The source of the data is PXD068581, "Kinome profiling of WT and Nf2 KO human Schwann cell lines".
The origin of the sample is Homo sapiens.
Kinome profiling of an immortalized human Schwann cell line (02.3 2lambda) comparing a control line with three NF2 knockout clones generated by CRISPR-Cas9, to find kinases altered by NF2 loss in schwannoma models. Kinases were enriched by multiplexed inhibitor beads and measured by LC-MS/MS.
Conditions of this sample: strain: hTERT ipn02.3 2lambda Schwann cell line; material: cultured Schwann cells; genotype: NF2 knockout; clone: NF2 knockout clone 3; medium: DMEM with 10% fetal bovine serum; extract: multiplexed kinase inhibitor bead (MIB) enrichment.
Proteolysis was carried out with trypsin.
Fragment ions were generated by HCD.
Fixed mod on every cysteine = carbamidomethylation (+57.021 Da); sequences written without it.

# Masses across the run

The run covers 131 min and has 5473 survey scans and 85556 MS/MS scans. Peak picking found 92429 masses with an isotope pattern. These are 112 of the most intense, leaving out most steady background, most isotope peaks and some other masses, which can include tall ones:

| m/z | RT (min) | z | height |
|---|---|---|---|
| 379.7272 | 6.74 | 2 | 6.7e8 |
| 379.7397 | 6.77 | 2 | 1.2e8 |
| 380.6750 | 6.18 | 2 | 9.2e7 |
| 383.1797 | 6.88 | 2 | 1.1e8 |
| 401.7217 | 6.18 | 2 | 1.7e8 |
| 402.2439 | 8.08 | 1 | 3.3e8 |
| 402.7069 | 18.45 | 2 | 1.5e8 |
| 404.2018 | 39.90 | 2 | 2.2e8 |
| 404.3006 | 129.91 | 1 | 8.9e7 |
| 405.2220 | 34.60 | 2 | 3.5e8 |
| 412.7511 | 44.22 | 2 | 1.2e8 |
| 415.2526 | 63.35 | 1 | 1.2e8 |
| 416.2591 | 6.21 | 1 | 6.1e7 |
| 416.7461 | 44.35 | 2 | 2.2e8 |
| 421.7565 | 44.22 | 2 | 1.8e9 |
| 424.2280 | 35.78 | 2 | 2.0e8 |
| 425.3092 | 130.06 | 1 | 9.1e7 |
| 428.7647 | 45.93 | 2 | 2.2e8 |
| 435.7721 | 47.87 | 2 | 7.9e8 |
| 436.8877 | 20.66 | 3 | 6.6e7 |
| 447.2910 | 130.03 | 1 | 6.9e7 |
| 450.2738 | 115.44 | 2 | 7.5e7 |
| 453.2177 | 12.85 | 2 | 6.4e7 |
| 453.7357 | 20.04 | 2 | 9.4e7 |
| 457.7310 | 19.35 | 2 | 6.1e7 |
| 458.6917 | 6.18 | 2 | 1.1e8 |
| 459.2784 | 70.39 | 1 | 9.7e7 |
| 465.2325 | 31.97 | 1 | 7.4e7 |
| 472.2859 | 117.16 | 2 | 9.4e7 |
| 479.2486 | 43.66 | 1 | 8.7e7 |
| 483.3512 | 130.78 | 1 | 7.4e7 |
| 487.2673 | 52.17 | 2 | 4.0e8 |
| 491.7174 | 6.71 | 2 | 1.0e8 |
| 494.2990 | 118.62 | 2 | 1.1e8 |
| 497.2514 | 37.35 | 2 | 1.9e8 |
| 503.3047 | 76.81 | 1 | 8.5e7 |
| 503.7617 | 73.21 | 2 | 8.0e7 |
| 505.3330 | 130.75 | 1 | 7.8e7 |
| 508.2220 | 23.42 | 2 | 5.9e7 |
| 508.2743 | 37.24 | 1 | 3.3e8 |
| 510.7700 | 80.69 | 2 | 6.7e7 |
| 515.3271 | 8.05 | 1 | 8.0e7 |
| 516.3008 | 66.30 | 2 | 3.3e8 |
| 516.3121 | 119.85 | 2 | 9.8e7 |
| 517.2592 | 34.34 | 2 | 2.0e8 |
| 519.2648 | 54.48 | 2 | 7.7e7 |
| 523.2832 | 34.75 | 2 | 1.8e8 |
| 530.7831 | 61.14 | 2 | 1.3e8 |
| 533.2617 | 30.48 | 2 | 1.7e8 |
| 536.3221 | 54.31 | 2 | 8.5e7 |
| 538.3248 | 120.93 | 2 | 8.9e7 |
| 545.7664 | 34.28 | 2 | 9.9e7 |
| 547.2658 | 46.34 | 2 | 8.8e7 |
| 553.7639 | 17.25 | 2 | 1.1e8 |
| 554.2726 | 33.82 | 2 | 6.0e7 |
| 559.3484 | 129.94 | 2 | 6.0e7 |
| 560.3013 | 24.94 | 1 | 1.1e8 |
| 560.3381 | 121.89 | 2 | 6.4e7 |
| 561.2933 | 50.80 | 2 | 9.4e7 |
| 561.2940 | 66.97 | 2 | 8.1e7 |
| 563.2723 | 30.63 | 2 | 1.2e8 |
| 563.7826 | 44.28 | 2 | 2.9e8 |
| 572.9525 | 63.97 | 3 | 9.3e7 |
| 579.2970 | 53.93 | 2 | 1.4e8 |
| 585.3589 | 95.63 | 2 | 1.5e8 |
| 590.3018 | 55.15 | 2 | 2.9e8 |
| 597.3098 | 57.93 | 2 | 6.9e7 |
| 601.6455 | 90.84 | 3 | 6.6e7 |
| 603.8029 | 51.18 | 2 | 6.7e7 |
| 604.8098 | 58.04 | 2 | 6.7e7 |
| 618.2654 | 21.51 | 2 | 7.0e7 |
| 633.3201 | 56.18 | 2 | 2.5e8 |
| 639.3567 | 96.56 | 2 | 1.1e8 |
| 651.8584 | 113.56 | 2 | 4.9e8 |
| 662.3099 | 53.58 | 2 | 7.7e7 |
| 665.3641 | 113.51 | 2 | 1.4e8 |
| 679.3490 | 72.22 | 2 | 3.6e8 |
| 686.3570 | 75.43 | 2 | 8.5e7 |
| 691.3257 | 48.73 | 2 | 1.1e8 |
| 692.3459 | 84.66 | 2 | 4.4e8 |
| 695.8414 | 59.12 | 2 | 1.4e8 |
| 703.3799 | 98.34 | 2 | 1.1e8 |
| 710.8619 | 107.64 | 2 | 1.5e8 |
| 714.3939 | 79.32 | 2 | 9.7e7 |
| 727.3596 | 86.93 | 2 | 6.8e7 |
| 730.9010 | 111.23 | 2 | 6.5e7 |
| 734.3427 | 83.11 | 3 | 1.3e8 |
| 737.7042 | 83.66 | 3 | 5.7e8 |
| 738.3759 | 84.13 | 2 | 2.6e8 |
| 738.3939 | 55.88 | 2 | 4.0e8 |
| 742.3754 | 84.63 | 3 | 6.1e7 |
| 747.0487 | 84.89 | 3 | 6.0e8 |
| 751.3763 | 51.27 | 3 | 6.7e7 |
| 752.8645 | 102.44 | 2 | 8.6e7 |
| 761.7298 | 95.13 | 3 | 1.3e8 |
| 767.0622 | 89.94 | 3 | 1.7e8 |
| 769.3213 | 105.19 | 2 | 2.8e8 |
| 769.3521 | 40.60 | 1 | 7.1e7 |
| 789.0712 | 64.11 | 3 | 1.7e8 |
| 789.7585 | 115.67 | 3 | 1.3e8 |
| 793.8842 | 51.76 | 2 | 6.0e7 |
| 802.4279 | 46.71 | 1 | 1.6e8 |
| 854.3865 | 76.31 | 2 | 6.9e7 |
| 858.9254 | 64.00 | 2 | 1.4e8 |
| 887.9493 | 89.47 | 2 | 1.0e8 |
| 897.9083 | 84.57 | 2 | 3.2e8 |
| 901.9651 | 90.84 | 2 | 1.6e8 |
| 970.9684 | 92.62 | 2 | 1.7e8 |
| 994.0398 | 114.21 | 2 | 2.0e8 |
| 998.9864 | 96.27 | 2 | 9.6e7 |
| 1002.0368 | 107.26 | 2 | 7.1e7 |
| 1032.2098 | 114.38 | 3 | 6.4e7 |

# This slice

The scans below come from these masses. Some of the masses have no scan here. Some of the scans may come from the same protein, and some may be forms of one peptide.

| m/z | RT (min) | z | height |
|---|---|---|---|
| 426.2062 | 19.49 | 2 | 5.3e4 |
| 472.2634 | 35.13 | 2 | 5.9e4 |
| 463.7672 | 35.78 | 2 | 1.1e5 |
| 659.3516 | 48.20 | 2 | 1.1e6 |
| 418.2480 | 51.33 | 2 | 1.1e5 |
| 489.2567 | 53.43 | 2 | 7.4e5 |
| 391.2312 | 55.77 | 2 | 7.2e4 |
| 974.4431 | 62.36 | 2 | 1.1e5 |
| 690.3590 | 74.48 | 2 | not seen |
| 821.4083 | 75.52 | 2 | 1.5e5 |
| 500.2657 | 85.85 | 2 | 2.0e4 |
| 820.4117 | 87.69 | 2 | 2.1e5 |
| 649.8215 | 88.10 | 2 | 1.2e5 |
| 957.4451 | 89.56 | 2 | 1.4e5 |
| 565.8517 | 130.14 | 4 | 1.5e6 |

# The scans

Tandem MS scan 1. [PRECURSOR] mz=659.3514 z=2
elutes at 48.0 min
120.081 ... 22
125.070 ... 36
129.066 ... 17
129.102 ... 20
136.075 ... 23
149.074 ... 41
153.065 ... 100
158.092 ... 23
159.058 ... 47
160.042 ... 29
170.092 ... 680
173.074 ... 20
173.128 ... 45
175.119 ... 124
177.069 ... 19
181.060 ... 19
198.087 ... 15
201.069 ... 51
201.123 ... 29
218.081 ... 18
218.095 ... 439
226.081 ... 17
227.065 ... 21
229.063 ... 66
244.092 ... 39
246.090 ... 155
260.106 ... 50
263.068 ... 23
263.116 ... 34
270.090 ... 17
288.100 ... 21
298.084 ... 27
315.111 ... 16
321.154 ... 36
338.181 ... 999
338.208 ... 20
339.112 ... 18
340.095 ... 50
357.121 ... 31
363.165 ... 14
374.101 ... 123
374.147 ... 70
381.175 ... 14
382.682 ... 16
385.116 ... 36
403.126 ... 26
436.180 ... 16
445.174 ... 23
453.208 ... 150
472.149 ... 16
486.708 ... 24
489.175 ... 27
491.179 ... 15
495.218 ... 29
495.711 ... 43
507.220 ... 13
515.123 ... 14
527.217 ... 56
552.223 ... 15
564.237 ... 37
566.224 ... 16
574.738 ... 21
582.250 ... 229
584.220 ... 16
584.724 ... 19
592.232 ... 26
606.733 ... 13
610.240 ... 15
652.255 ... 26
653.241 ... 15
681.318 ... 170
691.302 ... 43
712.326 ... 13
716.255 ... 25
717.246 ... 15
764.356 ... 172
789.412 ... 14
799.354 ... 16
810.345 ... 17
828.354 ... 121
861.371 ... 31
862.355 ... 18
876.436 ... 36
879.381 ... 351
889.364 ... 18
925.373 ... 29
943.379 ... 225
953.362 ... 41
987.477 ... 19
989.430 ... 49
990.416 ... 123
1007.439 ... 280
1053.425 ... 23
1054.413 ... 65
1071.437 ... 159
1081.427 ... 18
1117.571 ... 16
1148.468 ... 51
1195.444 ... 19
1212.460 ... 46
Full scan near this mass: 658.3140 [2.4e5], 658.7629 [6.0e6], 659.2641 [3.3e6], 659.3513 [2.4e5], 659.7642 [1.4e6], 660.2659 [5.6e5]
Peptide: unassigned
Part of the spectrum fits: NMQDM[Oxidation]VEDYR [z=2] - y1 175.119, b2 246.090, y2 338.181, b3 374.147, y3 453.208, b4 489.175, y4 582.250, y5 681.318, y6 828.354, y7 943.379, y8 1071.437

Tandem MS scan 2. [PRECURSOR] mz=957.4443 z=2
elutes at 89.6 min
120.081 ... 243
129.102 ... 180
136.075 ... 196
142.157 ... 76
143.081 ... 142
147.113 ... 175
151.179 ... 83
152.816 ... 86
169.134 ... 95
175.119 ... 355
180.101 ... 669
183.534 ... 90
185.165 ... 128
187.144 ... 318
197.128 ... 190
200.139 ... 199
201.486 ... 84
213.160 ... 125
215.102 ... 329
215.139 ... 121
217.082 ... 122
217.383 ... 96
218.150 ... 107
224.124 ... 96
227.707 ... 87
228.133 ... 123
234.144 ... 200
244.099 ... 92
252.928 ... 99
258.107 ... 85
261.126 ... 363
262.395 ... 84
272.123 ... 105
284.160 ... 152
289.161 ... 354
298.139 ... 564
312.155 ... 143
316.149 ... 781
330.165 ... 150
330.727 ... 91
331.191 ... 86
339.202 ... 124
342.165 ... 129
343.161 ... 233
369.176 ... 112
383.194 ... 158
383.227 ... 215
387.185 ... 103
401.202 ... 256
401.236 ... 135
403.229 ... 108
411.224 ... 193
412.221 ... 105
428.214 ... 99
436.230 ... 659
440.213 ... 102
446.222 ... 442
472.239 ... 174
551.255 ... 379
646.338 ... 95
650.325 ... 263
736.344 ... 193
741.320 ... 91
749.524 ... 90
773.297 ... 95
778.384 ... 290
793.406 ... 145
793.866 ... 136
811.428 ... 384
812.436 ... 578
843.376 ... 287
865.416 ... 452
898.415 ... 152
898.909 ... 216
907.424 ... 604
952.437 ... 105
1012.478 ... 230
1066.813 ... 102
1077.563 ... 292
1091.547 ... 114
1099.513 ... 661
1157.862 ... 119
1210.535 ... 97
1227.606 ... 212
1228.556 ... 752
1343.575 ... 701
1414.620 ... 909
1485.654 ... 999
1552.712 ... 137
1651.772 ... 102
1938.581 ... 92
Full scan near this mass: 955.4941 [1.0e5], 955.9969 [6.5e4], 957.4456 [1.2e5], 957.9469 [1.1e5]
Peptide: VDTIAADESFSQVDFGGR
ID confidence: very strong
From: Ephrin type-B receptor 1 (EPHB1, P54762)
Ions assigned:
y1: 175.119
y3: 289.161
y4: 436.230
y5: 551.255
y6: 650.325
y7: 778.384
y8: 865.416
y9: 1012.478
y10: 1099.513
y11: 1228.556
y12: 1343.575
y13: 1414.620
y14: 1485.654
b2: 215.102
b3: 316.149
y11-H2O: 1210.535
y17-H2O++: 898.909
b3-H2O: 298.139
b4-H2O: 411.224
internal AA: 143.081
internal TI-CO: 187.144
internal TI-H2O: 197.128
internal QV-CO: 200.139
internal TI: 215.139
internal DT: 217.082
internal QV: 228.133
internal AAD: 258.107
internal DTI-H2O: 312.155
internal DTI: 330.165
internal QVD: 343.161
internal DTIA: 401.202
imm(F): 120.081

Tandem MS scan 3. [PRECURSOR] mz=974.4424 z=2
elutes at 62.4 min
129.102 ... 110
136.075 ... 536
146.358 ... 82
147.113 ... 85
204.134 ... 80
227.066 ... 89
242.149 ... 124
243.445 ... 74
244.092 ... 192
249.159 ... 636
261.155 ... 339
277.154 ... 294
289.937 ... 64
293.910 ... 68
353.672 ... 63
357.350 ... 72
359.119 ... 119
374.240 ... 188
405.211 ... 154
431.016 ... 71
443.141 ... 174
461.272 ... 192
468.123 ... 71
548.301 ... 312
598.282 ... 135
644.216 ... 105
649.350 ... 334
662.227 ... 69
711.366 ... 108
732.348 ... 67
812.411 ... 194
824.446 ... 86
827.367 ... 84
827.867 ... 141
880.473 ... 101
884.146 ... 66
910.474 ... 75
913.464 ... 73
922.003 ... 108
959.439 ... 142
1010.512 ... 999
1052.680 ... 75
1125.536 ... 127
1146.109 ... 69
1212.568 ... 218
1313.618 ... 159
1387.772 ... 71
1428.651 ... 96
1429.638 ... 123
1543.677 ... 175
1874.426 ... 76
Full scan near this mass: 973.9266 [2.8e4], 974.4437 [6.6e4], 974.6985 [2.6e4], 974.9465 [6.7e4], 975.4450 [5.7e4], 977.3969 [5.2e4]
Peptide: YLQDDTSDPTYTSSLGGK
ID confidence: very strong
From: Ephrin type-B receptor 1 (EPHB1, P54762)
Ions assigned:
y1: 147.113
y2: 204.134
y3: 261.155
y4: 374.240
y5: 461.272
y6: 548.301
y7: 649.350
y8: 812.411
y9: 913.464
y10: 1010.512
y11: 1125.536
y12: 1212.568
y13: 1313.618
y14: 1428.651
y15: 1543.677
b2: 277.154
b3: 405.211
y1-H2O: 129.102
y12-NH3++: 598.282
y16-H2O++: 827.367
y16-NH3++: 827.867
a2: 249.159
internal LQ: 242.149
internal QD: 244.092
internal QDD: 359.119
imm(Y): 136.075

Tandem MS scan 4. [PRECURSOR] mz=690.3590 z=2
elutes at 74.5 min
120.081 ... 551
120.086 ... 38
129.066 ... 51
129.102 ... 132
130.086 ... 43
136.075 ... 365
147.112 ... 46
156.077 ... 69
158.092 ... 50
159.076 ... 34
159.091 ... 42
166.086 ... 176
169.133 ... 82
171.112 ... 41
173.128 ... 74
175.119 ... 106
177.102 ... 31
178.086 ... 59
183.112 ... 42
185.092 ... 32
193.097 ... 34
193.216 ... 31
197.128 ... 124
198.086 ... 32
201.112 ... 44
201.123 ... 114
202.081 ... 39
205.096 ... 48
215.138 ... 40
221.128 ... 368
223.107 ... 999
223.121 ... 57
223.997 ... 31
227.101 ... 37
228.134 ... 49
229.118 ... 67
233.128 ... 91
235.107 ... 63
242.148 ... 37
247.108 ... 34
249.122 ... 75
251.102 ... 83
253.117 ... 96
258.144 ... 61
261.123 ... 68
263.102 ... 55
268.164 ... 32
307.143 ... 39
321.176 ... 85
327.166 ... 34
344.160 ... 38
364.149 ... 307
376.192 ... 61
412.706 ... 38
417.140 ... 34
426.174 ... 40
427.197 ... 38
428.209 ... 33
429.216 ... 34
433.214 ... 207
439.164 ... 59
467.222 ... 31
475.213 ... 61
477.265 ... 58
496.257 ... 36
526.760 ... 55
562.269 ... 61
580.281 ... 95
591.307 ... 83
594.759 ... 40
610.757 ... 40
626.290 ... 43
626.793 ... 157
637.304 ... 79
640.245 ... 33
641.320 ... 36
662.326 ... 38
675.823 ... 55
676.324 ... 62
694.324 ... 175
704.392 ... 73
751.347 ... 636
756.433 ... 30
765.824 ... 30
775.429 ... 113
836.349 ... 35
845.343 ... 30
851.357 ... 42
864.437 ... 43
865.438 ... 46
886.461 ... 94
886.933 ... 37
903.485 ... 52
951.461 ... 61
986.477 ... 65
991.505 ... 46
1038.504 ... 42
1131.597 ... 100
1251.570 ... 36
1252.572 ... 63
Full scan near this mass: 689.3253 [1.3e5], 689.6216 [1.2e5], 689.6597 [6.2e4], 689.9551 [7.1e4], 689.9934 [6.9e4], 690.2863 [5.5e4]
Peptide: TFDIQAINGVSSK
ID confidence: very strong
From: Ephrin type-B receptor 1 (EPHB1, P54762)
Ions assigned:
y1: 147.112
y3: 321.176
y5: 477.265
y6: 591.307
y7: 704.392
y8: 775.429
y9: 903.485
y11: 1131.597
b2: 249.122
b3: 364.149
b6: 676.324
y1-H2O: 129.102
y1-NH3: 130.086
y9-NH3: 886.461
a2: 221.128
internal DIQA: 428.209
imm(F): 120.081

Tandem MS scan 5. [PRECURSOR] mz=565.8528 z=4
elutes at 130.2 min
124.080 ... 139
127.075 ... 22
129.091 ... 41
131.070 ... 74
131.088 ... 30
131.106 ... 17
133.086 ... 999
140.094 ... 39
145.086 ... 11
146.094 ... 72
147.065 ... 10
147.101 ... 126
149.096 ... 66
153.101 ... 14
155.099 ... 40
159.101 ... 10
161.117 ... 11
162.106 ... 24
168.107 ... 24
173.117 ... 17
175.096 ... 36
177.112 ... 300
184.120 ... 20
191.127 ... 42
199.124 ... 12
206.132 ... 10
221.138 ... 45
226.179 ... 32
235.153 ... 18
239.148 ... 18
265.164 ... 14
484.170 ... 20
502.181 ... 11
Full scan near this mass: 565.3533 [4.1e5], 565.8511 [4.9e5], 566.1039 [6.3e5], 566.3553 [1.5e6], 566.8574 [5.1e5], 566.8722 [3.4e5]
Peptide: no peptide assigned

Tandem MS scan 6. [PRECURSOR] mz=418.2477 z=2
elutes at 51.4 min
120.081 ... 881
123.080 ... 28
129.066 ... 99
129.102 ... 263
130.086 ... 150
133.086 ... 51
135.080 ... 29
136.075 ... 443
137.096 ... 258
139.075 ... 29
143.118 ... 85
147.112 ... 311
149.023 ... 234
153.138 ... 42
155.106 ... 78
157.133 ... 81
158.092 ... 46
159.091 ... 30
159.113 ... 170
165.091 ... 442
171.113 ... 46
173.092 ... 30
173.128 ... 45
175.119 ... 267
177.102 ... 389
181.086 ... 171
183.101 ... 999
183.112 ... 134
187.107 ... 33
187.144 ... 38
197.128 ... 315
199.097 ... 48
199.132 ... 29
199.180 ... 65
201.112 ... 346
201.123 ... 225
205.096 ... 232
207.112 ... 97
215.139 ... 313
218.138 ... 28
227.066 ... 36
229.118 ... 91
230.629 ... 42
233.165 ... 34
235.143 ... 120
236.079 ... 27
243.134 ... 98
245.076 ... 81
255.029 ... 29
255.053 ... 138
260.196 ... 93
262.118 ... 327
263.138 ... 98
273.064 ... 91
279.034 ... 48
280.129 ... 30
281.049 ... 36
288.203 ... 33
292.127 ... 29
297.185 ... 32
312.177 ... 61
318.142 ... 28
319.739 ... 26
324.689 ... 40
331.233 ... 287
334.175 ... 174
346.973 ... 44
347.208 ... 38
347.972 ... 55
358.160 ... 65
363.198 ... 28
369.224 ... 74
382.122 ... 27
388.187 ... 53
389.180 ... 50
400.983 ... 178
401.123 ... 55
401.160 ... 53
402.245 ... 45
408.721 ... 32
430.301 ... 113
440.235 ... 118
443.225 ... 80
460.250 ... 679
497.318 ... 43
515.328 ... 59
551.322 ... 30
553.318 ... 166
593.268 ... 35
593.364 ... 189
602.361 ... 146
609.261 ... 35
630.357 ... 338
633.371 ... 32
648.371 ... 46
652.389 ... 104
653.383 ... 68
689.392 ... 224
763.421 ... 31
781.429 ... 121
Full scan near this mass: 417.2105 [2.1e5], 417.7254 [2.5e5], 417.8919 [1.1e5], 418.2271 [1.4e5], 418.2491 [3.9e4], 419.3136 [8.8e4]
Peptide: EIYVAIK
ID confidence: strong
From: Ephrin type-B receptor 1 (EPHB1, P54762)
Ions assigned:
y1: 147.112
y2: 260.196
y3: 331.233
y4: 430.301
y5: 593.364
y5++: 297.185
b2: 243.134
b6: 689.392
y1-H2O: 129.102
y1-NH3: 130.086
b3-H2O: 388.187
a2: 215.139
imm(Y): 136.075

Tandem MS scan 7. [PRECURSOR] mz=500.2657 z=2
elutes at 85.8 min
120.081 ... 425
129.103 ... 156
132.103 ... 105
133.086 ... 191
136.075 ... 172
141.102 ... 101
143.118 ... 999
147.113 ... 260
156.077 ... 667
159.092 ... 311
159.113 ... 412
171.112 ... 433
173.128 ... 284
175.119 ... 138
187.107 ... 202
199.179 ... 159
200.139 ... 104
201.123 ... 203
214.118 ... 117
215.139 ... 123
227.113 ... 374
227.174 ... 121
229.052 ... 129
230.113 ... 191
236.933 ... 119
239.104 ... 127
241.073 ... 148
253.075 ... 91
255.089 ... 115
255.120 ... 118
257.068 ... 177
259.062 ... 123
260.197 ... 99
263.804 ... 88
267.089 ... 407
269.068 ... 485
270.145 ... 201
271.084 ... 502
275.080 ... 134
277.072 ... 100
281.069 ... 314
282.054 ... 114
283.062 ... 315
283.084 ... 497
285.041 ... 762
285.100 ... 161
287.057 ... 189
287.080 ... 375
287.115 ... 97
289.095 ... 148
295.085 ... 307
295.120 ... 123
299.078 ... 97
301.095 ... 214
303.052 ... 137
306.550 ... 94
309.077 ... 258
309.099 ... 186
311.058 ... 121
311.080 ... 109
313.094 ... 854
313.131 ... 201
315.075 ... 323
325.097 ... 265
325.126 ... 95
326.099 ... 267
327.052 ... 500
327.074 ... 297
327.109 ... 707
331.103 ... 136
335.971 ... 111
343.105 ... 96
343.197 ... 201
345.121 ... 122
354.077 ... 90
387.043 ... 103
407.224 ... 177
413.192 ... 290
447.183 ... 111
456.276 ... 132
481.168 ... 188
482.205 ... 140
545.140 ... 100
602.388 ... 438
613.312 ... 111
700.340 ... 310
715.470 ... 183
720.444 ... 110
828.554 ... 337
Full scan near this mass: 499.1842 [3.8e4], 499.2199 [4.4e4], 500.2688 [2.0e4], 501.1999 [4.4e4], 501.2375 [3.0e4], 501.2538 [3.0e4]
Peptide: VSISSLWAH
ID confidence: moderate
From: Ephrin type-B receptor 1 (EPHB1, P54762), if the peptide is right
Ions assigned:
y1: 156.077
y2: 227.113
y3: 413.192
y5: 613.312
y6: 700.340
b2: 187.107
a2: 159.113
imm(W): 159.092

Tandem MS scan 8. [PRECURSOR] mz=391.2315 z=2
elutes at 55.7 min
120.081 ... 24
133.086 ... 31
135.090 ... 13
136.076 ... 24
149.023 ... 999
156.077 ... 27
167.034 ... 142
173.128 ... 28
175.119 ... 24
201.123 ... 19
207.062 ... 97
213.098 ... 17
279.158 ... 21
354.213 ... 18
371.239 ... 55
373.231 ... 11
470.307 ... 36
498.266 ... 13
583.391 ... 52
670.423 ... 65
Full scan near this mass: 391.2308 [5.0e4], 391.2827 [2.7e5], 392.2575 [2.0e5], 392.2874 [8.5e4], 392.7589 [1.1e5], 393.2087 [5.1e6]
Peptide: IGITLAGH
ID confidence: moderate
From: Ephrin type-B receptor 1 (EPHB1, P54762) (or a close relative), if the peptide is right
Ions assigned:
y1: 156.077
y2: 213.098
y5: 498.266

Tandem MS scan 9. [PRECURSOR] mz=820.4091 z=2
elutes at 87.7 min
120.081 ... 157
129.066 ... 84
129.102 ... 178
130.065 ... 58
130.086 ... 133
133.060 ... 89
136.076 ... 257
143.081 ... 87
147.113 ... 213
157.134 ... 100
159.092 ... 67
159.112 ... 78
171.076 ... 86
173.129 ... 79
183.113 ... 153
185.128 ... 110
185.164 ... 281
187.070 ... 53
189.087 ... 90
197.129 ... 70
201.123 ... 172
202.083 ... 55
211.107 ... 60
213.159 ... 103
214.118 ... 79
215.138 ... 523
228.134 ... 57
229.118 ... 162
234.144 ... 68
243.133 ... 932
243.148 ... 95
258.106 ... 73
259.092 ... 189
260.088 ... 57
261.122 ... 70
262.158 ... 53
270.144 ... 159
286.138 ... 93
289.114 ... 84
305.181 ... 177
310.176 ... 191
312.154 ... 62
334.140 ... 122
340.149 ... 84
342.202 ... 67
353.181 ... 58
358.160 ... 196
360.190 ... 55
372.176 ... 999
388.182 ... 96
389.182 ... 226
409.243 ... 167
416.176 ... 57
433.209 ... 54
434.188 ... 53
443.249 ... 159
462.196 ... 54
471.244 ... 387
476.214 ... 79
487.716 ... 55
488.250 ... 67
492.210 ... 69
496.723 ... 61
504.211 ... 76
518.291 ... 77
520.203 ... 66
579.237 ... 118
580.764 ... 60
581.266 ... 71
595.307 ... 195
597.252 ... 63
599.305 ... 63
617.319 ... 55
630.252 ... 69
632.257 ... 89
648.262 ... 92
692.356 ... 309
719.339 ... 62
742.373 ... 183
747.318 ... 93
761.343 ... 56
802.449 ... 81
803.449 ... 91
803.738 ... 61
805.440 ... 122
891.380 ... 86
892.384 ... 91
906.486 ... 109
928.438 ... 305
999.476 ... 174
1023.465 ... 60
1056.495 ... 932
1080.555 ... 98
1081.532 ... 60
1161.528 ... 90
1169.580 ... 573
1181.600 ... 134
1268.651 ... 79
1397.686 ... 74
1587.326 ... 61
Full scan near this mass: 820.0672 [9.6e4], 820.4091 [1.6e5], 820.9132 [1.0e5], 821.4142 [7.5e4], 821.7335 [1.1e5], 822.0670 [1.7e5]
Peptide: IEEVIGAGEFGEVYK
ID confidence: very strong
From: Ephrin type-B receptor 1 (EPHB1, P54762)
Ions assigned:
y1: 147.113
y2: 310.176
y3: 409.243
y5: 595.307
y6: 742.373
y8: 928.438
y9: 999.476
y10: 1056.495
y11: 1169.580
y12: 1268.651
y13: 1397.686
b2: 243.133
b3: 372.176
b4: 471.244
y1-H2O: 129.102
y1-NH3: 130.086
a2: 215.138
a4: 443.249
internal GA: 129.066
internal VI-CO: 185.164
internal GE: 187.070
internal EV-CO: 201.123
internal EV-H2O: 211.107
internal VI: 213.159
internal EV: 229.118
internal AGE: 258.106
internal EE: 259.092
internal GEV: 286.138
internal GEF: 334.140
internal EEV-H2O: 340.149
internal EVI: 342.202
internal EEV: 358.160
internal FGEV: 433.209
imm(F): 120.081
imm(Y): 136.076
Likely co-fragmented peptide: MSGDLSSNVTVSVTSSTISSNVASK [z=3] - y2 234.144, y3 305.181, b5 504.211, y5 518.291, y7 692.356, y8 805.440, b9 891.380, y9 906.486, y11 1080.555, y12 1181.600

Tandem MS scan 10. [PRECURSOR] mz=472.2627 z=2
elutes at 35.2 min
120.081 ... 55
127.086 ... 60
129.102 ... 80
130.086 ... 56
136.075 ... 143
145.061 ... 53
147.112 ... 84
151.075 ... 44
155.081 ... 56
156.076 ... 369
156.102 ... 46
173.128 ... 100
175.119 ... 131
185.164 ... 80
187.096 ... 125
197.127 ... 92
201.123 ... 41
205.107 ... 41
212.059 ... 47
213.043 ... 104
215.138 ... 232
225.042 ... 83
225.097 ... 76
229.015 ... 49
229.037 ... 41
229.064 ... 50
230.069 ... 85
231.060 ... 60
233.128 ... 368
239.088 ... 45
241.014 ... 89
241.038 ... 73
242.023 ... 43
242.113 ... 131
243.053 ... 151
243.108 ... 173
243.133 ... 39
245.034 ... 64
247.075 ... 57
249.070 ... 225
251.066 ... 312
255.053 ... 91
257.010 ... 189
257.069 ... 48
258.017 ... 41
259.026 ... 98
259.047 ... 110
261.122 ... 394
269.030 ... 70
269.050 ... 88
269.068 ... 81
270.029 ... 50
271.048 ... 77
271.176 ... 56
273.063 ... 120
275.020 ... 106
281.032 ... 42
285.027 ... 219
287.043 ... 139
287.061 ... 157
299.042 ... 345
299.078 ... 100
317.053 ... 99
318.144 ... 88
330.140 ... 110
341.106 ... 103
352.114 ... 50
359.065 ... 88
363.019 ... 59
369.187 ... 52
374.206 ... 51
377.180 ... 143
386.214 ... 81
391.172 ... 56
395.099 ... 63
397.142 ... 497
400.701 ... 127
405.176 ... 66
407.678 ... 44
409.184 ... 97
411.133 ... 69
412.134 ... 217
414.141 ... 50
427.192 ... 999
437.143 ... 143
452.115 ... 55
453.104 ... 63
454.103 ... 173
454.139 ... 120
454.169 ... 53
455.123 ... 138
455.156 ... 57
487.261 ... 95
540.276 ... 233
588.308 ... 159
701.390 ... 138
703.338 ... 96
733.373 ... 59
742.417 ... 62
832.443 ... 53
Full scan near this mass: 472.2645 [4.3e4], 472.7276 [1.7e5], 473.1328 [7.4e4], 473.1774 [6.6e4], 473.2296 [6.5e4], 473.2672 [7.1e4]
Peptide: EILTTPNR
ID confidence: strong
From: Maternal embryonic leucine zipper kinase (MELK, Q14680)
Ions assigned:
y1: 175.119
y3: 386.214
y4: 487.261
y5: 588.308
y6: 701.390
b2: 243.133
y3-NH3: 369.187
a2: 215.138

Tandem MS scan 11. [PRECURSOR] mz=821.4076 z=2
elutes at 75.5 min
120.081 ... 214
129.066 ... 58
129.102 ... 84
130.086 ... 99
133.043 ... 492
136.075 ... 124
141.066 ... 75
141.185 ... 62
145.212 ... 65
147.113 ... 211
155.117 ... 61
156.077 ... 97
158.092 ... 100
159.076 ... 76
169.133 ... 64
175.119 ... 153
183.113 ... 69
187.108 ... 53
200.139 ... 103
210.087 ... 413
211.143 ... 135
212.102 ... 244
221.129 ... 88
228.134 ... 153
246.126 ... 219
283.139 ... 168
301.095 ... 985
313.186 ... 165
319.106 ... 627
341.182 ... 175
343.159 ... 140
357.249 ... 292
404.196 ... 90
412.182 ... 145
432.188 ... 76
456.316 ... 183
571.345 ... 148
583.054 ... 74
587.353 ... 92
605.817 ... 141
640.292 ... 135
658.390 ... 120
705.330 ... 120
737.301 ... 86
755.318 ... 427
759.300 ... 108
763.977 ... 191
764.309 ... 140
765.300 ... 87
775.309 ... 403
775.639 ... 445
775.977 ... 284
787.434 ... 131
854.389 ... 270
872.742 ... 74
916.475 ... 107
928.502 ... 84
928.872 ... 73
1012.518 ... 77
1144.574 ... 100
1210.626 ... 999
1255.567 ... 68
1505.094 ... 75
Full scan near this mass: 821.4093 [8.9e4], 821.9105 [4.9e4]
Peptide: GTCIPNAEEVDVPIK
ID confidence: very strong
From: Ephrin type-B receptor 1 (EPHB1, P54762)
Ions assigned:
y1: 147.113
y3: 357.249
y4: 456.316
y5: 571.345
y8: 928.502
y11: 1210.626
y11++: 605.817
b2: 159.076
b3: 319.106
b4: 432.188
y1-H2O: 129.102
y1-NH3: 130.086
b2-H2O: 141.066
b3-H2O: 301.095
a4: 404.196
internal PNA: 283.139
internal PNAE: 412.182
internal PNAEEV: 640.292
imm(C(cam)): 133.043

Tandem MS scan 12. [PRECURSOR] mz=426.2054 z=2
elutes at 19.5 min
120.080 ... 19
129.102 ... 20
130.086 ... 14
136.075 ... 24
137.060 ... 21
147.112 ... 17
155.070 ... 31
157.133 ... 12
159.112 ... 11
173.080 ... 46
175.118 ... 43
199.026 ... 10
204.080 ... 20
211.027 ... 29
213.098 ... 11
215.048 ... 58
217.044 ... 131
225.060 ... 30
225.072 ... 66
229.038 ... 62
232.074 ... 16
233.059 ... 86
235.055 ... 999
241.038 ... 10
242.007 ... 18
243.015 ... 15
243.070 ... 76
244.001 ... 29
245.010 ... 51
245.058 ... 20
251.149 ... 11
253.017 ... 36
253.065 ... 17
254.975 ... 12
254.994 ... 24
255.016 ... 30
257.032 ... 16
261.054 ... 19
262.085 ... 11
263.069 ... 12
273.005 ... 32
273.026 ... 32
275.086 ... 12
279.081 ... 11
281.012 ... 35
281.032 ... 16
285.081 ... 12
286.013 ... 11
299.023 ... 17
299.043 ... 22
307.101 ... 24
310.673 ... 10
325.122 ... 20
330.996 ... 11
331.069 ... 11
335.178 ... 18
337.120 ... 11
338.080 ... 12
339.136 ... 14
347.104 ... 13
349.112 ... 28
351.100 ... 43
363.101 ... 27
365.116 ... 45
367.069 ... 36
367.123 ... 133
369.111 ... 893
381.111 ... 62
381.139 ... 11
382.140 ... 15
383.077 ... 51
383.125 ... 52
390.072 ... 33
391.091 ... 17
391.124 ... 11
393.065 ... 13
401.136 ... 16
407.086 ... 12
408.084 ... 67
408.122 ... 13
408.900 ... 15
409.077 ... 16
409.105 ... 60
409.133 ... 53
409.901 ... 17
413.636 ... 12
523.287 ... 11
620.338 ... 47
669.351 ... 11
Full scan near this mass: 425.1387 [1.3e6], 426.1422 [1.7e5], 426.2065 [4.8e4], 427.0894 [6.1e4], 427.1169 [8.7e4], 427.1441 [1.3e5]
Peptide: ACPAGTFK
ID confidence: strong
From: Ephrin type-B receptor 1 (EPHB1, P54762)
Ions assigned:
y1: 147.112
y5: 523.287
y6: 620.338
y6++: 310.673
b2: 232.074
y1-H2O: 129.102
y1-NH3: 130.086
a2: 204.080
imm(F): 120.080

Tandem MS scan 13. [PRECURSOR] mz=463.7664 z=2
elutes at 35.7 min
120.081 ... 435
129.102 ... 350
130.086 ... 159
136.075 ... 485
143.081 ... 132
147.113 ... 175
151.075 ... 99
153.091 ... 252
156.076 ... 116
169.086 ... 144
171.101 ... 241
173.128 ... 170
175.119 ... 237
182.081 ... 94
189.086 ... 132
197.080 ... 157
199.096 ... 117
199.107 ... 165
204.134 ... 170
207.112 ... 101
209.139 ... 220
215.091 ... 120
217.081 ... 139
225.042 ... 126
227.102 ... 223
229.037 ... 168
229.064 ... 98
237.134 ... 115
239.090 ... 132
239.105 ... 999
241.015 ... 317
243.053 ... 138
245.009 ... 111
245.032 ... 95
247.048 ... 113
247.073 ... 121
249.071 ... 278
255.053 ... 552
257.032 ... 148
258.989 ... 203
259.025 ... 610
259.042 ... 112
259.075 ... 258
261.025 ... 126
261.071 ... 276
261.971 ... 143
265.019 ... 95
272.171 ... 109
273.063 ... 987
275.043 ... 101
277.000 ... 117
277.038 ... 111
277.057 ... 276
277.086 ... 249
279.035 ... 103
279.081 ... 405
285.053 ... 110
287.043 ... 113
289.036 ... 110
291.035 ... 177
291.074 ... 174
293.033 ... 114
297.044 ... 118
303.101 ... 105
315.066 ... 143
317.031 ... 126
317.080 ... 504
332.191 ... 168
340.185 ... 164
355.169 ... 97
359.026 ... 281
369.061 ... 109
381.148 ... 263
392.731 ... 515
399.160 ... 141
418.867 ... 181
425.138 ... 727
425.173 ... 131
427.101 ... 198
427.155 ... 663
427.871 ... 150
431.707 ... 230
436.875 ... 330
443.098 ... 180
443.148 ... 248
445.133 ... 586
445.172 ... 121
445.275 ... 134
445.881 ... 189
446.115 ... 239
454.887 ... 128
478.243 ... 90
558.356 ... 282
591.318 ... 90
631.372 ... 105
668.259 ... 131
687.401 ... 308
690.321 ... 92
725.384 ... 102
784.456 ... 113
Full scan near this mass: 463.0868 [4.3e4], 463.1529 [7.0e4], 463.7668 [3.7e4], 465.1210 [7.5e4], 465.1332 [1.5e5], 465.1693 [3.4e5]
Peptide: AAPELIQGK
ID confidence: strong
From: Maternal embryonic leucine zipper kinase (MELK, Q14680)
Ions assigned:
y1: 147.113
y2: 204.134
y3: 332.191
y4: 445.275
y5: 558.356
y6: 687.401
y7: 784.456
y7++: 392.731
b2: 143.081
y1-H2O: 129.102
y1-NH3: 130.086

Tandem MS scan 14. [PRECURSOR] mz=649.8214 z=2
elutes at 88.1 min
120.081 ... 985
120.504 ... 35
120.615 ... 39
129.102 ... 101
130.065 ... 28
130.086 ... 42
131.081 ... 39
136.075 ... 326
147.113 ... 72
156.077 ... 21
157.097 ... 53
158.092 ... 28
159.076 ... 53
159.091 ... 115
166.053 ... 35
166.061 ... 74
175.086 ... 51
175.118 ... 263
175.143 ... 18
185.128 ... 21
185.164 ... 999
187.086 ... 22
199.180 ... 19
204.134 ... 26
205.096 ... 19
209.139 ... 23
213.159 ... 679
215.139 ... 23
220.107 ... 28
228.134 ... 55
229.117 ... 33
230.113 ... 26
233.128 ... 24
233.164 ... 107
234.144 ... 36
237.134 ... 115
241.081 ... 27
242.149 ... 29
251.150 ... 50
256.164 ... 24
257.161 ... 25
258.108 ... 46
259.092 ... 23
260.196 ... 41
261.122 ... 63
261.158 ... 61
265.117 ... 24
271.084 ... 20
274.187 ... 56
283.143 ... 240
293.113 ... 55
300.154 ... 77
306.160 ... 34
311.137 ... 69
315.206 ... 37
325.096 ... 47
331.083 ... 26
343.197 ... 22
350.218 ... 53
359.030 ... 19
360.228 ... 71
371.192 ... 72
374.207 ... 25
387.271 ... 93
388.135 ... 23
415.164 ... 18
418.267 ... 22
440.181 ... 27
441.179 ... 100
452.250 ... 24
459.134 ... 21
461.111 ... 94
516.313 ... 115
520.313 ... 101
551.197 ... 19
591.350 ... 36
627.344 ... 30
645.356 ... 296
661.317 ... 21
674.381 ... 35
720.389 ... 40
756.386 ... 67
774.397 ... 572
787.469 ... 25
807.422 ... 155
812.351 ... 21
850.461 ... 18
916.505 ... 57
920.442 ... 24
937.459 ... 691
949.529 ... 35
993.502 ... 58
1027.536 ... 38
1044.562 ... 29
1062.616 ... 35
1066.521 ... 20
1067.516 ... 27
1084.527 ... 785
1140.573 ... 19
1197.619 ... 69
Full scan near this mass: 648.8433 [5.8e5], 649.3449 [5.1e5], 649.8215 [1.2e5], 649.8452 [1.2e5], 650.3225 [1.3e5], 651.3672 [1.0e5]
Peptide: SAFWSEAPYLK
ID confidence: very strong
From: Ephrin type-B receptor 1 (EPHB1, P54762)
Ions assigned:
y1: 147.113
y2: 260.196
y4: 520.313
y5: 591.350
y6: 720.389
y7: 807.422
y8: 993.502
y9: 1140.573
b2: 159.076
y1-H2O: 129.102
y1-NH3: 130.086
a2: 131.081
internal PYL: 374.207
imm(F): 120.081
imm(Y): 136.075
imm(W): 159.091
Likely co-fragmented peptide: VLFYEEELVR [z=2] - y1 175.118, b2 213.159, y2 274.187, b3 360.228, y3 387.271, y4 516.313, y5 645.356, y6 774.397, y7 937.459, y8 1084.527, y9 1197.619

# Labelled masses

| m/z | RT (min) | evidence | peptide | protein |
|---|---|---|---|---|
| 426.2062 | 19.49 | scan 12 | ACPAGTFK | EPHB1 |
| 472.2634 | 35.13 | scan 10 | EILTTPNR | MELK |
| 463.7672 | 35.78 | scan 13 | AAPELIQGK | MELK |
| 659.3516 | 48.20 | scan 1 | unknown | - |
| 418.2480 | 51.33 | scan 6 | EIYVAIK | EPHB1 |
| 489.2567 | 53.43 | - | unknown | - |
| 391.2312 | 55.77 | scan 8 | IGITLAGH (uncertain) | EPHB1 (or a close relative), if the peptide is right |
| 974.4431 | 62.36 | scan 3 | YLQDDTSDPTYTSSLGGK | EPHB1 |
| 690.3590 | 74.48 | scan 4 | TFDIQAINGVSSK | EPHB1 |
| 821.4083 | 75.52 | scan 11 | GTCIPNAEEVDVPIK | EPHB1 |
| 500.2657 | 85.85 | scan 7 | VSISSLWAH (uncertain) | EPHB1, if the peptide is right |
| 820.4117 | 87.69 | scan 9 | IEEVIGAGEFGEVYK | EPHB1 |
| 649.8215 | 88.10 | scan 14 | SAFWSEAPYLK | EPHB1 |
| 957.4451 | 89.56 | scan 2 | VDTIAADESFSQVDFGGR | EPHB1 |
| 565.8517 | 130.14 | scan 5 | unknown | - |

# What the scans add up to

- Scans 2, 3, 4, 6, 9, 11, 12 and 14: 8 peptides of Ephrin type-B receptor 1 (EPHB1, P54762). These scans cover residues 126-154, 223-237, 269-276, 403-415, 621-635, 645-651 and 768-785 of its 984 residues. Scans 7 and 8 may belong here too.
- Scans 10 and 13: 2 peptides of Maternal embryonic leucine zipper kinase (MELK, Q14680). These scans cover residues 175-183 and 456-463 of its 651 residues.